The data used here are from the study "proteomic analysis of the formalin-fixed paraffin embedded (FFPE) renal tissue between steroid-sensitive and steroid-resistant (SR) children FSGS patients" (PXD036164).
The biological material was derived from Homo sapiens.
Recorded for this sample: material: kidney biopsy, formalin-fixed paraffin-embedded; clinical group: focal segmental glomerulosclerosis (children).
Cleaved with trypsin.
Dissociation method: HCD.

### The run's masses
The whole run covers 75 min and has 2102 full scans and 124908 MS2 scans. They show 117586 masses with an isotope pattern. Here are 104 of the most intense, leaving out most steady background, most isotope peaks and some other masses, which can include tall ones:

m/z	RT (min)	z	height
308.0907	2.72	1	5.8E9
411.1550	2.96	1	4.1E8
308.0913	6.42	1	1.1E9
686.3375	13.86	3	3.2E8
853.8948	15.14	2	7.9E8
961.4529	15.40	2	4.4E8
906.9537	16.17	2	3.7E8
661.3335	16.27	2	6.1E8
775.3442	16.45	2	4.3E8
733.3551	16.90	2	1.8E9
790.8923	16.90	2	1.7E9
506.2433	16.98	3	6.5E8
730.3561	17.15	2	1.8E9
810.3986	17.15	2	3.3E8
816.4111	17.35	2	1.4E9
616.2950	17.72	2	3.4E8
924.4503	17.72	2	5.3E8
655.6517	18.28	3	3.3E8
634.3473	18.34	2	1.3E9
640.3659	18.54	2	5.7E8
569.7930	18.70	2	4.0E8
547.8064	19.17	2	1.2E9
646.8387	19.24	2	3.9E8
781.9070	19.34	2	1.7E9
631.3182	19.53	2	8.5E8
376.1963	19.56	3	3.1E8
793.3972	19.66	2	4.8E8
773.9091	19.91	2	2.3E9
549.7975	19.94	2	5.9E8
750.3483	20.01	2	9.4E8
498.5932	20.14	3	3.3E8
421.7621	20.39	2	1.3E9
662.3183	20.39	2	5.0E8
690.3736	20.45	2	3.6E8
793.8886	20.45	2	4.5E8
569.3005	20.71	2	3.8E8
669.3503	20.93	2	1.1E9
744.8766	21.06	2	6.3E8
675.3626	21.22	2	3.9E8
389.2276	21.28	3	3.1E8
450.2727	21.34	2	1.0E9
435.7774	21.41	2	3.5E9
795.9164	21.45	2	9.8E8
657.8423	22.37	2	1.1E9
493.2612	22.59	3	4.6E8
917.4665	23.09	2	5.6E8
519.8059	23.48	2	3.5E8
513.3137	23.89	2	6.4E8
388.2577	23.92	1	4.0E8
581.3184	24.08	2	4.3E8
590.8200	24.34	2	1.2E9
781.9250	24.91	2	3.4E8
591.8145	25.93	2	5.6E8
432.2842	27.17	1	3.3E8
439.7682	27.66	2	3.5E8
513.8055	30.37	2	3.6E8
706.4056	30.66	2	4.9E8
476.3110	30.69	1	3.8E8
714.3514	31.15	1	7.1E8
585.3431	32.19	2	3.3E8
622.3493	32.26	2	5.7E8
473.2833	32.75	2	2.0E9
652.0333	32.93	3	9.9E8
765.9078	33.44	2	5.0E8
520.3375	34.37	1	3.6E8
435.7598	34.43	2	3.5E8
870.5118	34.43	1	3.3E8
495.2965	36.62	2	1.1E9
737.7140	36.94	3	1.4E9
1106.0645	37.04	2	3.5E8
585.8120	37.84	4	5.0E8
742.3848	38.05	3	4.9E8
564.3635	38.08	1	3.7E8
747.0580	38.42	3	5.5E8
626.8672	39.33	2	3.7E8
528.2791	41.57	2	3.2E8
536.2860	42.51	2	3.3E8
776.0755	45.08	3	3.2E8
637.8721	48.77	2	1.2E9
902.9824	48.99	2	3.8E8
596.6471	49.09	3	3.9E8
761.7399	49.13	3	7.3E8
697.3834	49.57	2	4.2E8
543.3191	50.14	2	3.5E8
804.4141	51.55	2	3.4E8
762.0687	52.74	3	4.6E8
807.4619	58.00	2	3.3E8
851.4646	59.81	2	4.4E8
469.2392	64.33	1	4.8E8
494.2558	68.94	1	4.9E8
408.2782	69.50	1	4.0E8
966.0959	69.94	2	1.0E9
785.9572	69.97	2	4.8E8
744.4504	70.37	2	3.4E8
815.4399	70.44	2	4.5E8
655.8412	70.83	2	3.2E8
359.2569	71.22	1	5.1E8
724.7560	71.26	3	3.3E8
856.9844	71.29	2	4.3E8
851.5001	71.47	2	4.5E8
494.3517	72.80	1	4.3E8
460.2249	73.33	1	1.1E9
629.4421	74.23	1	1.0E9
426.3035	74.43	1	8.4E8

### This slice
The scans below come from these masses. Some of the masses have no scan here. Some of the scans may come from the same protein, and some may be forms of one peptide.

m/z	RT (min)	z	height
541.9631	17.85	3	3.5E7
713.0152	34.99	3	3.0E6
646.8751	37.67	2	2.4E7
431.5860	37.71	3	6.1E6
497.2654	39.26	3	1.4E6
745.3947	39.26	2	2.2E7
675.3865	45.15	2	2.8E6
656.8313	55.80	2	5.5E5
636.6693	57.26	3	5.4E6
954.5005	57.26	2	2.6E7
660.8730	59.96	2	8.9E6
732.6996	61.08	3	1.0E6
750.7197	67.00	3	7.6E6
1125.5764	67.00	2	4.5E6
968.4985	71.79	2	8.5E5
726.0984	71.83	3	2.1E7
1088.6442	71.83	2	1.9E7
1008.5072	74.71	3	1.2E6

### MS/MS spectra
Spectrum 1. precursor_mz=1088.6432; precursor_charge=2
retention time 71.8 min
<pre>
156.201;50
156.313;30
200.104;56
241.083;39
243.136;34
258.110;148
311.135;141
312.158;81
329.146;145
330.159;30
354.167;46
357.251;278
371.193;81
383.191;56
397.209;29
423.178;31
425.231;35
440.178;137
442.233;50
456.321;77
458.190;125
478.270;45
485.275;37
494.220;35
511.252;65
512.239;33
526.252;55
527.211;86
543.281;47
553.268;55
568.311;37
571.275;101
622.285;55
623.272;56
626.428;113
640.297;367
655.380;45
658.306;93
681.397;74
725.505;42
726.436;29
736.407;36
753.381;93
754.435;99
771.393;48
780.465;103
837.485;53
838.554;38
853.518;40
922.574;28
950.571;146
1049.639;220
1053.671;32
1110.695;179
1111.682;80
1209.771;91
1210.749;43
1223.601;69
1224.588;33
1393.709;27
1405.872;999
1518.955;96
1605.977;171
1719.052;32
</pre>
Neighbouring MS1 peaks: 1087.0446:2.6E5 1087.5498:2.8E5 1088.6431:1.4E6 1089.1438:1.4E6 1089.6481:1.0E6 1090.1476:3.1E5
Peptide matches: {"EAQELSLPVVGSQLVGLVPLK": "98%"}
Source protein: Formimidoyltransferase-cyclodeaminase (FTCD, O95954)
Fragment annotation: 200.10 [internal-AQ]; 243.14 [internal-EL]; 258.11 [internal-QE]; 311.14 [b3-H2O]; 329.15 [b3]; 357.25 [y3]; 371.19 [internal-QEL]; 440.18 [b4-H2O]; 442.23 [internal-AQEL]; 456.32 [y4]; 458.19 [b4]; 543.28 [a5]; 553.27 [b5-H2O]; 568.31 [internal-PVVGSQ]; 571.28 [b5]; 626.43 [y6]; 640.30 [b6-H2O]; 658.31 [b6]; 725.51 [y7]; 753.38 [b7-H2O]; 771.39 [b7]; 1053.67 [y10]; 1110.70 [y11]; 1209.77 [y12]; 1405.87 [y14]; 1518.96 [y15]; 1605.98 [y16]; 1719.05 [y17]

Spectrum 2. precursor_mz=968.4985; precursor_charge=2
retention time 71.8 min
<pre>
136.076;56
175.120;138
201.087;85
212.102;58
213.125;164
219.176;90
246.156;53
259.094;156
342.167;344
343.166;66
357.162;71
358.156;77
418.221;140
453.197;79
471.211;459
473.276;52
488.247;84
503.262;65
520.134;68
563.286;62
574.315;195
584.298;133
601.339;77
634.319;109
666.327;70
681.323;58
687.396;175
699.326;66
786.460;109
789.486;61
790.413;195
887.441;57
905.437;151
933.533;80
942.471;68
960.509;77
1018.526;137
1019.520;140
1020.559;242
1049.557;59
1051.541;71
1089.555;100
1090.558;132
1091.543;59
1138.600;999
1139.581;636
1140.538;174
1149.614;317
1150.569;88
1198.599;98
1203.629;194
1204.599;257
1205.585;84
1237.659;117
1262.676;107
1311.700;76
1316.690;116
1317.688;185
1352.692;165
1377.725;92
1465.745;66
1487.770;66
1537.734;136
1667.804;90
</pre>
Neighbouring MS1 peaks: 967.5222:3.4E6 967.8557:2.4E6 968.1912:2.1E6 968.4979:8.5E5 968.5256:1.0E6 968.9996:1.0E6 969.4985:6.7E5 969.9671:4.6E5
Peptide matches: {"(+27.99)-LAEELDVPVYLYGEAAR": "85%"}
Source protein: Formimidoyltransferase-cyclodeaminase (FTCD, O95954)
Fragment annotation: 136.08 [imm(Y)]; 175.12 [y1]; 201.09 [internal-AE]; 213.13 [b2]; 246.16 [y2]; 259.09 [internal-EE]; 342.17 [b3]; 453.20 [b4-H2O]; 471.21 [b4]; 473.28 [internal-PVYL]; 503.26 [y5]; 584.30 [b5]; 666.33 [y6]; 681.32 [b6-H2O]; 699.33 [b6]; 942.47 [y8]; 1138.60 [y10]; 1139.58 [b10-H2O]; 1237.66 [y11]; 1352.69 [y12]; 1465.75 [y13]

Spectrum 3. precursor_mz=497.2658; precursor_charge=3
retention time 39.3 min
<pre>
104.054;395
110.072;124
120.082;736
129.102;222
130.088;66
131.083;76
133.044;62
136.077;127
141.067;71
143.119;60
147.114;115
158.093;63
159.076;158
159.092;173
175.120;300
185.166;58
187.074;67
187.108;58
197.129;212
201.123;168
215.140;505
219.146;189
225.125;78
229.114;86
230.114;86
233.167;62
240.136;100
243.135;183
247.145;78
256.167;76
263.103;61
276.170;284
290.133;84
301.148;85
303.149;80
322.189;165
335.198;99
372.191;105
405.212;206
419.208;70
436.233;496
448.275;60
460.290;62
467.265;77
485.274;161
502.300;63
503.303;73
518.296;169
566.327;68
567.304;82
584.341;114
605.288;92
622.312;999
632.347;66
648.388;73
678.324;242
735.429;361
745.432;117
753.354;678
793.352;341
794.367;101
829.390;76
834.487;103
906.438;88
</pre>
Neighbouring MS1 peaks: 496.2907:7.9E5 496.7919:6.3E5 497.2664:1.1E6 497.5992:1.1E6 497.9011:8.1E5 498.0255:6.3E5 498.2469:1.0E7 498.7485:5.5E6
Peptide matches: {"TQAALVLDC(+57.02)LETR": "99%"}
Source protein: Formimidoyltransferase-cyclodeaminase (FTCD, O95954)
Fragment annotation: 133.04 [imm(C(cam))]; 158.09 [y1-NH3]; 175.12 [y1]; 230.11 [b2]; 256.17 [internal-AAL]; 276.17 [y2]; 301.15 [b3]; 372.19 [b4]; 405.21 [y3]; 467.27 [b5-H2O]; 485.27 [b5]; 518.30 [y4]; 566.33 [b6-H2O]; 584.34 [b6]; 678.32 [y5]; 793.35 [y6]; 906.44 [y7]

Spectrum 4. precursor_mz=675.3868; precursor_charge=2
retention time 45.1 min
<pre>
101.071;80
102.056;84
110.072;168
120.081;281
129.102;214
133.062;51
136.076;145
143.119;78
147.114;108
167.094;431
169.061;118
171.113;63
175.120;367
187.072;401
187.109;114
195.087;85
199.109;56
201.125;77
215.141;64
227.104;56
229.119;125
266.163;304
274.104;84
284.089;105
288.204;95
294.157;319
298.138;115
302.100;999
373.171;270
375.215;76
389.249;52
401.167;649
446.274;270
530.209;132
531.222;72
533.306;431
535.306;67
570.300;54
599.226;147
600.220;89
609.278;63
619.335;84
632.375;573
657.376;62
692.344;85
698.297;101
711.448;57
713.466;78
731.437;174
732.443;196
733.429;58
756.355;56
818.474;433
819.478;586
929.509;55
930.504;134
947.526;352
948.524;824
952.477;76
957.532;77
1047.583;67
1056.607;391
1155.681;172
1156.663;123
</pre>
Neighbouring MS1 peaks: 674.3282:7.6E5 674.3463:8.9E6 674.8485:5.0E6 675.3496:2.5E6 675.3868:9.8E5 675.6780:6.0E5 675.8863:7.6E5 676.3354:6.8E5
Peptide matches: {"H(+57.02)VVEDLIAQIR": "85%"}
Source protein: Neprilysin (MME, P08473)
Fragment annotation: 101.07 [imm(Q)]; 102.06 [imm(E)]; 110.07 [imm(H)]; 167.09 [a1]; 175.12 [y1]; 266.16 [a2]; 288.20 [y2]; 294.16 [b2]; 375.22 [b3-H2O]; 713.47 [y6]; 957.53 [y8]; 1056.61 [y9]; 1155.68 [y10]

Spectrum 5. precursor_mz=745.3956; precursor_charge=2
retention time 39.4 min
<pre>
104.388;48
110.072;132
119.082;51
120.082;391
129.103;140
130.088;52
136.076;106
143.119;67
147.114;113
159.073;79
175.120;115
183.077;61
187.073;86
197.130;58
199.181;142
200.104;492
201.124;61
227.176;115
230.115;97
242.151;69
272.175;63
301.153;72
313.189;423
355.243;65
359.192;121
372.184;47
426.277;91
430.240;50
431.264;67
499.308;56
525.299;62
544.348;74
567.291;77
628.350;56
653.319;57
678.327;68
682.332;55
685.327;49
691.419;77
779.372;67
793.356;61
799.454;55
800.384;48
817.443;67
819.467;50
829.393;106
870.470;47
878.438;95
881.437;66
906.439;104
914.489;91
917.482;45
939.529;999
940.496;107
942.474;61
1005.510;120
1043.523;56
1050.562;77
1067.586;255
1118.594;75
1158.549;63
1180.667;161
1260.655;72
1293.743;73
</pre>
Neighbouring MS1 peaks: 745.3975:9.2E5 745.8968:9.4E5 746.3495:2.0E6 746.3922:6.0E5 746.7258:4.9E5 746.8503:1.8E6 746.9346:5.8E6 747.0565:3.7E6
Same neutral mass as scan 3, at another charge and at about the same time. The peaks in common include that scan's b2, b3, y1, y5, y6 and y7.
Peptide matches: {"TQAALVLDC(+57.02)LETR": "90%"}
Source protein: Formimidoyltransferase-cyclodeaminase (FTCD, O95954)
Fragment annotation: 175.12 [y1]; 230.12 [b2]; 301.15 [b3]; 678.33 [y5]; 793.36 [y6]; 906.44 [y7]; 1005.51 [y8]; 1118.59 [y9]
Another precursor seems to contribute: DAFDTLFDHAPDK (2+, m/z 746.35): 147.11 [y1]; 187.07 [b2]; 359.19 [y3]; 567.29 [y5]; 829.39 [y7]; 942.47 [y8]; 1043.52 [y9]; 1158.55 [y10]

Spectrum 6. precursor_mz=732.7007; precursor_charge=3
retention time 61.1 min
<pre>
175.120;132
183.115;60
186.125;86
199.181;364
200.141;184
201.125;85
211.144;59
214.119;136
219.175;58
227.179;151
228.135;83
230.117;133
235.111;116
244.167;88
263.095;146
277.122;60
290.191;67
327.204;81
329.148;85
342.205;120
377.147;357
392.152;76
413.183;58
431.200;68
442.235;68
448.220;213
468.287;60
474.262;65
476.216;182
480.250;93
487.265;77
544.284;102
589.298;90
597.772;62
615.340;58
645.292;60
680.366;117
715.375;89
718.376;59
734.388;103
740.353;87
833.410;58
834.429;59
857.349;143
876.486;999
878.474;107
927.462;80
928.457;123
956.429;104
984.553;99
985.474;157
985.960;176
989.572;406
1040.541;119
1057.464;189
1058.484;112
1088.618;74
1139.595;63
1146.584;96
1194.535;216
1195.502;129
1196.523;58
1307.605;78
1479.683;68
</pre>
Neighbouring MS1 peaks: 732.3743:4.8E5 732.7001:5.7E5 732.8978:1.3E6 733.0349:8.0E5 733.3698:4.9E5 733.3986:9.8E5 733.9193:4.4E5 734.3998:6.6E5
Peptide matches: {"LLDFEVTALHTVYEETC(+57.02)R": "99%"}
Source protein: Formimidoyltransferase-cyclodeaminase (FTCD, O95954)
Fragment annotation: 175.12 [y1]; 199.18 [a2]; 227.18 [b2]; 342.21 [b3]; 597.77 [y9 2+]; 645.29 [y10-H2O 2+]; 740.35 [y12 2+]; 857.35 [y6]; 956.43 [y7]; 984.55 [b9-H2O]; 985.47 [y16 2+]; 1057.46 [y8]; 1139.60 [b10]; 1194.54 [y9]; 1307.61 [y10]; 1479.68 [y12]

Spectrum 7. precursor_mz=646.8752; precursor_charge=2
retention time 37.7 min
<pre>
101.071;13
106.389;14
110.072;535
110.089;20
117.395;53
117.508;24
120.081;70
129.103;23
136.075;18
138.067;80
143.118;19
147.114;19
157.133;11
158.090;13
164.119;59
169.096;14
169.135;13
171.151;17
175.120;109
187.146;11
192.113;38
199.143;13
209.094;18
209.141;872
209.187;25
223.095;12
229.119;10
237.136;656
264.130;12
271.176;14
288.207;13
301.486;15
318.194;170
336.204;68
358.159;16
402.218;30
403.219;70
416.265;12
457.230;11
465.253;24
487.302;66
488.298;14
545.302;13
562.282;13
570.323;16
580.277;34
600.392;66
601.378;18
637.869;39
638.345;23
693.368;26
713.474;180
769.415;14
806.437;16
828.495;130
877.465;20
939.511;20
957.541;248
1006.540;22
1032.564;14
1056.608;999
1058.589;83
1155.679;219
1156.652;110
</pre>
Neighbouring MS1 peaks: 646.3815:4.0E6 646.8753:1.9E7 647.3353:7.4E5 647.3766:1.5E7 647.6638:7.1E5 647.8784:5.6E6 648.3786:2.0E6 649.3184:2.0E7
Relative to scan 4, the neutral mass is about 57.02 Da lighter. Recurring here: scan 4's y1, y2, y6, y8, y9 and y10. Moved by the same mass: scan 4's b2 to 237.14.
Peptide matches: {"HVVEDLIAQIR": "99%"}
Source protein: Neprilysin (MME, P08473)
Fragment annotation: 101.07 [imm(Q)]; 110.07 [imm(H)]; 158.09 [y1-NH3]; 171.15 [internal-VV-CO]; 175.12 [y1]; 199.14 [internal-VV]; 209.14 [a2]; 229.12 [internal-VE]; 237.14 [b2]; 271.18 [y2-NH3]; 288.21 [y2]; 318.19 [b3-H2O]; 336.20 [b3]; 416.27 [y3]; 457.23 [internal-VEDL]; 465.25 [b4]; 487.30 [y4]; 580.28 [b5]; 600.39 [y5]; 637.87 [p-H2O 2+]; 693.37 [b6]; 713.47 [y6]; 806.44 [b7]; 828.50 [y7]; 877.47 [b8]; 939.51 [y8-H2O]; 957.54 [y8]; 1056.61 [y9]; 1155.68 [y10]

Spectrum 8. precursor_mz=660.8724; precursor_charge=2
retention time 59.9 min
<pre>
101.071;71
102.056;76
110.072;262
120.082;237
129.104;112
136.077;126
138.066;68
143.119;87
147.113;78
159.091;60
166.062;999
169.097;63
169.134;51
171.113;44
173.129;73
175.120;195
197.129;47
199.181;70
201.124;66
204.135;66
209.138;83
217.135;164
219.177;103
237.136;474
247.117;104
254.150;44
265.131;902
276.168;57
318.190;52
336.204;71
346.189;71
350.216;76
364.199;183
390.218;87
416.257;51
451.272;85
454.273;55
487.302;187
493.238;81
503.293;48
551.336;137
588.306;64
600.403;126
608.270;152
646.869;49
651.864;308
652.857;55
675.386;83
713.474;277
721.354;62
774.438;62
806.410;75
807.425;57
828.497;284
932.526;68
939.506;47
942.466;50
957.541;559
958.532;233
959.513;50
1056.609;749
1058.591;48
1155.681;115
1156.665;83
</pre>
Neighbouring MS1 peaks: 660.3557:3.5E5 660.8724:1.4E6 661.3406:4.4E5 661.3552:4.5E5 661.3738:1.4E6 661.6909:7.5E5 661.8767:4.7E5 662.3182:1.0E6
Relative to scan 7, the neutral mass is about 27.99 Da heavier. Shared peaks include that scan's y1, y4, y6, y7, y8, y9 and y10. Moved by the same mass: that scan's b2 to 265.13, b3 to 364.20, b4 to 493.24, b5 to 608.27, b6 to 721.35.
Peptide matches: {"(+27.99)-HVVEDLIAQIR": "85%"}
Source protein: Neprilysin (MME, P08473)
Fragment annotation: 101.07 [imm(Q)]; 102.06 [imm(E)]; 110.07 [imm(H)]; 138.07 [a1]; 166.06 [b1]; 175.12 [y1]; 237.14 [a2]; 247.12 [b2-H2O]; 265.13 [b2]; 336.20 [a3]; 346.19 [b3-H2O]; 364.20 [b3]; 487.30 [y4]; 493.24 [b4]; 608.27 [b5]; 651.86 [p-H2O 2+]; 713.47 [y6]; 721.35 [b6]; 828.50 [y7]; 957.54 [y8]; 1056.61 [y9]; 1155.68 [y10]

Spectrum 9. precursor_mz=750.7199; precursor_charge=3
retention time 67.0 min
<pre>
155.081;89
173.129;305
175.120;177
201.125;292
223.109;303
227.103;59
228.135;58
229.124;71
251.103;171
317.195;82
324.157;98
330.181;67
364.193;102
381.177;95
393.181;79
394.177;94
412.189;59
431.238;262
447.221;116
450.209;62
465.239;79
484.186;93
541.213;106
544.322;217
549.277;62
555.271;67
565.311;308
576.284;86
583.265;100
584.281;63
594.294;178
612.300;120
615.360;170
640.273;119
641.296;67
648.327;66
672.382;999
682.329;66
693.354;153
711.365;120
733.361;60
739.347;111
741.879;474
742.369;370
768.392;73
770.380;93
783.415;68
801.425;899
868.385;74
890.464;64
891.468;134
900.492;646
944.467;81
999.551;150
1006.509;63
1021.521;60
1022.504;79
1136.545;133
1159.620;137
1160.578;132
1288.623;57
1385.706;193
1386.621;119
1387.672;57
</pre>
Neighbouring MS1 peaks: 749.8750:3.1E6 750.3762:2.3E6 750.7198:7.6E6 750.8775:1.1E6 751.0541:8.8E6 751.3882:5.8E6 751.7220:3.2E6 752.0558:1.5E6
Peptide matches: {"TVYTFVGPPEC(+57.02)VVEGALNAAR": "99%"}
Source protein: Formimidoyltransferase-cyclodeaminase (FTCD, O95954)
Fragment annotation: 155.08 [internal-GP]; 173.13 [a2]; 175.12 [y1]; 201.13 [b2]; 227.10 [internal-PE]; 228.14 [internal-LN]; 317.20 [y3]; 324.16 [internal-PPE]; 364.19 [b3]; 381.18 [internal-GPPE]; 394.18 [internal-YTF-H2O]; 412.19 [internal-YTF]; 431.24 [y4]; 447.22 [b4-H2O]; 465.24 [b4]; 484.19 [internal-PPEC(+57.02)]; 544.32 [y5]; 594.29 [b5-H2O]; 612.30 [b5]; 615.36 [y6]; 672.38 [y7]; 682.33 [internal-PPEC(+57.02)VV]; 693.35 [y13 2+]; 711.37 [b6]; 733.36 [y14-NH3 2+]; 741.88 [y14 2+]; 768.39 [b7]; 770.38 [y15 2+]; 783.42 [y8-H2O]; 801.43 [y8]; 900.49 [y9]; 999.55 [y10]; 1288.62 [y12]; 1385.71 [y13]

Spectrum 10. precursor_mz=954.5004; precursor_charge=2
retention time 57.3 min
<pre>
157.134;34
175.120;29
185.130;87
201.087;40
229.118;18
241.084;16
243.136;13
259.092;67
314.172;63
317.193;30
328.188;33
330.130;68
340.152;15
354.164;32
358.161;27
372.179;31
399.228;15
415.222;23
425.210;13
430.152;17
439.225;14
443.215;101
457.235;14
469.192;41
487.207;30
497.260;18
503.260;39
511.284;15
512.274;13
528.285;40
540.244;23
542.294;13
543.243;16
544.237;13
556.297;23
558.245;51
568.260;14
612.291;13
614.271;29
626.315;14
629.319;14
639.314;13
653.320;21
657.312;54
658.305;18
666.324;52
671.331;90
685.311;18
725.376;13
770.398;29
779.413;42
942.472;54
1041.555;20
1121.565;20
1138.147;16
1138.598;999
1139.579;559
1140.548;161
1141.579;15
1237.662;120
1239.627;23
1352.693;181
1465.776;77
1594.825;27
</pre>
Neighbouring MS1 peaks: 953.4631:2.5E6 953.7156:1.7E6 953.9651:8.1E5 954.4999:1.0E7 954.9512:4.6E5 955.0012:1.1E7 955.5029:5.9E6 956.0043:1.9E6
Relative to scan 2, this peptide measures about 28.00 Da lighter. The peaks in common include that scan's y1, y5, y6, y8, y10, y11, y12 and y13. Shifted by that mass: that scan's b2 to 185.13, b3 to 314.17, b4 to 443.22, b5 to 556.30, b6 to 671.33.
Peptide matches: {"LAEELDVPVYLYGEAAR": "99%"}
Source protein: Formimidoyltransferase-cyclodeaminase (FTCD, O95954)
Fragment annotation: 157.13 [a2]; 175.12 [y1]; 185.13 [b2]; 201.09 [internal-AE]; 229.12 [internal-LD]; 241.08 [internal-EE-H2O]; 243.14 [internal-EL]; 259.09 [internal-EE]; 314.17 [b3]; 317.19 [y3]; 328.19 [internal-LDV]; 330.13 [internal-AEE]; 340.15 [internal-ELD-H2O]; 358.16 [internal-ELD]; 372.18 [internal-EEL]; 415.22 [a4]; 425.21 [b4-H2O]; 443.22 [b4]; 457.24 [internal-ELDV]; 487.21 [internal-EELD]; 503.26 [y5]; 512.27 [y9-H2O 2+]; 556.30 [b5]; 653.32 [b6-H2O]; 666.32 [y6]; 671.33 [b6]; 770.40 [b7]; 779.41 [y7]; 942.47 [y8]; 1041.56 [y9]; 1121.57 [y10-NH3]; 1138.60 [y10]; 1237.66 [y11]; 1352.69 [y12]; 1465.78 [y13]; 1594.83 [y14]

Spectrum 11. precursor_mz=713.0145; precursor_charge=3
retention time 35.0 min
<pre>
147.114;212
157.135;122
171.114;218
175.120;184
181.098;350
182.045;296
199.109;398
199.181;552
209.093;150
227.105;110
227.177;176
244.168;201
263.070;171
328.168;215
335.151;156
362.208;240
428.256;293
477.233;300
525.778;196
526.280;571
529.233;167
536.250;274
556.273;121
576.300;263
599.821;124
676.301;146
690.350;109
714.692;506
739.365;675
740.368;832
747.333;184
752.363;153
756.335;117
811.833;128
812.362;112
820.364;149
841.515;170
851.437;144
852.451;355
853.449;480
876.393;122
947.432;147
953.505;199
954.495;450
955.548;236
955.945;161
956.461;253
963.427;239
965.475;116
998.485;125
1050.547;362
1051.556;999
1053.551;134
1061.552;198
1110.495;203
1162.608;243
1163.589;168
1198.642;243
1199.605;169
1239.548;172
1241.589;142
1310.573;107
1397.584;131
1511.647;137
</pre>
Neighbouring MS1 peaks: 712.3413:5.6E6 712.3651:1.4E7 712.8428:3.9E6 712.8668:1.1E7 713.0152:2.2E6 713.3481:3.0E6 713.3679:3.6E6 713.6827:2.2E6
Peptide matches: {"IIGTLQNSAEFSEAFH(+57.02)C(+57.02)R": "90%"}
Source protein: Neprilysin (MME, P08473)
Fragment annotation: 175.12 [y1]; 199.18 [a2]; 227.18 [b2]; 335.15 [y2]; 529.23 [y3]; 676.30 [y4]; 747.33 [y5]; 756.34 [y12 2+]; 811.83 [y13-NH3 2+]; 820.36 [y13 2+]; 876.39 [y6]; 947.43 [y16-NH3 2+]; 955.95 [y16 2+]; 963.43 [y7]; 1110.50 [y8]; 1239.55 [y9]; 1310.57 [y10]; 1397.58 [y11]; 1511.65 [y12]

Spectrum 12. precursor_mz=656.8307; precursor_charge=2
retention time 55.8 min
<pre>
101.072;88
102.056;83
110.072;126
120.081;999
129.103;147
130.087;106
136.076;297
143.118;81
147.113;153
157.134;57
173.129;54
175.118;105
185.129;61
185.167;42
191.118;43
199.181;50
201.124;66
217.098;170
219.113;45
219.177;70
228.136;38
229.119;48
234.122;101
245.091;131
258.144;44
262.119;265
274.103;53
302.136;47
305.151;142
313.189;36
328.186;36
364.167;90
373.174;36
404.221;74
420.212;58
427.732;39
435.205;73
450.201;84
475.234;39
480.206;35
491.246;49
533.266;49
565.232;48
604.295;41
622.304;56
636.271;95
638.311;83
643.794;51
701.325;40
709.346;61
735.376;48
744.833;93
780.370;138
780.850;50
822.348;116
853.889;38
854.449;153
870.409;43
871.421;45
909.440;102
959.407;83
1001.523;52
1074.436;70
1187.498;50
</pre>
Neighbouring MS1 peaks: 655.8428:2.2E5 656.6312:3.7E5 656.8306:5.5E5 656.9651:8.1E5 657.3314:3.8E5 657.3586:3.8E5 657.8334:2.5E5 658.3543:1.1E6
Peptide matches: {"(+27.99)-LYVEAAFAGESK": "90%"}
Source protein: Neprilysin (MME, P08473)
Fragment annotation: 102.06 [imm(E)]; 120.08 [imm(F)]; 129.10 [y1-H2O]; 130.09 [y1-NH3]; 136.08 [imm(Y)]; 147.11 [y1]; 274.10 [internal-GES]; 305.15 [b2]; 404.22 [b3]; 420.21 [y4]; 491.25 [y5]; 533.27 [b4]; 604.30 [b5]; 638.31 [y6]; 709.35 [y7]; 909.44 [y9]

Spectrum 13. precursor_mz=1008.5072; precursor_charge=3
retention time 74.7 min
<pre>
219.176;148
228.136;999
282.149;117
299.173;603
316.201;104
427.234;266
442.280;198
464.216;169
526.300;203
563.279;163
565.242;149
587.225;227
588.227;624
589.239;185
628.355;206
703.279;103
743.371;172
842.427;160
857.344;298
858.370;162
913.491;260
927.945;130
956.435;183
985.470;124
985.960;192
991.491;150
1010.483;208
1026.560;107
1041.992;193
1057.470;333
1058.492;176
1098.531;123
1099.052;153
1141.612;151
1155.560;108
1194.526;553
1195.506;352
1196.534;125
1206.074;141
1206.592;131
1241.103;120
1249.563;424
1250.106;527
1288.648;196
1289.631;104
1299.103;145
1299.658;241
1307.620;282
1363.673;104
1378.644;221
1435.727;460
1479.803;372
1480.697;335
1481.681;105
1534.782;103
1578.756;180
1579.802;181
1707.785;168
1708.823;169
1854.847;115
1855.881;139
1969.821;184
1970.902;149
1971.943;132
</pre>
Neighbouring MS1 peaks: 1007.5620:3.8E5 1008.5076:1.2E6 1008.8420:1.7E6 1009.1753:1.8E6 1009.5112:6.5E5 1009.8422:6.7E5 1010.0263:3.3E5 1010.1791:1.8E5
Against scan 6, the neutral mass is about 827.42 Da heavier. The peaks in common include scan 6's y6, y8, y9, y10 and y16 2+.
Peptide matches: {"NLAQVSTNLLDFEVTALHTVYEETC(+57.02)R": "99%"}
Source protein: Formimidoyltransferase-cyclodeaminase (FTCD, O95954)
Fragment annotation: 228.14 [b2]; 282.15 [b3-NH3]; 299.17 [b3]; 427.23 [b4]; 526.30 [b5]; 565.24 [y4]; 857.34 [y6]; 927.95 [y15 2+]; 985.47 [y16 2+]; 1041.99 [y17 2+]; 1057.47 [y8]; 1098.53 [y18 2+]; 1155.56 [y19 2+]; 1194.53 [y9]; 1206.07 [y20 2+]; 1241.10 [y21-NH3 2+]; 1299.66 [b12-NH3]; 1307.62 [y10]; 1378.64 [y11]; 1578.76 [y13]; 1707.79 [y14]; 1854.85 [y15]

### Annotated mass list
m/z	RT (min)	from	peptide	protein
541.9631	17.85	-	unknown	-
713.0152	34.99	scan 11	IIGTLQNSAEFSEAFH(+57.02)C(+57.02)R	MME
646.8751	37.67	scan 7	HVVEDLIAQIR	MME
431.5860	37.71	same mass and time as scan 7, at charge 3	HVVEDLIAQIR	MME
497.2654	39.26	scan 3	TQAALVLDC(+57.02)LETR	FTCD
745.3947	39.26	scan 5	TQAALVLDC(+57.02)LETR	FTCD
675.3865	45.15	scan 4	H(+57.02)VVEDLIAQIR	MME
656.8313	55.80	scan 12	(+27.99)-LYVEAAFAGESK	MME
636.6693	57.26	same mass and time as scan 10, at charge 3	LAEELDVPVYLYGEAAR	FTCD
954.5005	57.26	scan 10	LAEELDVPVYLYGEAAR	FTCD
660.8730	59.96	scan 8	(+27.99)-HVVEDLIAQIR	MME
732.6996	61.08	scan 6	LLDFEVTALHTVYEETC(+57.02)R	FTCD
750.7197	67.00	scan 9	TVYTFVGPPEC(+57.02)VVEGALNAAR	FTCD
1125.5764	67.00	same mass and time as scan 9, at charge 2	TVYTFVGPPEC(+57.02)VVEGALNAAR	FTCD
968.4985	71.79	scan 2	(+27.99)-LAEELDVPVYLYGEAAR	FTCD
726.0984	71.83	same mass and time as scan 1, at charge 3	EAQELSLPVVGSQLVGLVPLK	FTCD
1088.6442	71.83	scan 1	EAQELSLPVVGSQLVGLVPLK	FTCD
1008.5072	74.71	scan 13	NLAQVSTNLLDFEVTALHTVYEETC(+57.02)R	FTCD

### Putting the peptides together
- Scans 1, 2, 3, 5, 6, 9, 10 and 13: 6 peptides of Formimidoyltransferase-cyclodeaminase (FTCD, O95954). These scans cover residues 47-67, 115-131, 230-276 and 527-539 of its 541 residues.
- Scans 4, 7, 8, 11 and 12: 3 peptides of Neprilysin (MME, P08473). These scans cover residues 426-448 and 719-736 of its 750 residues.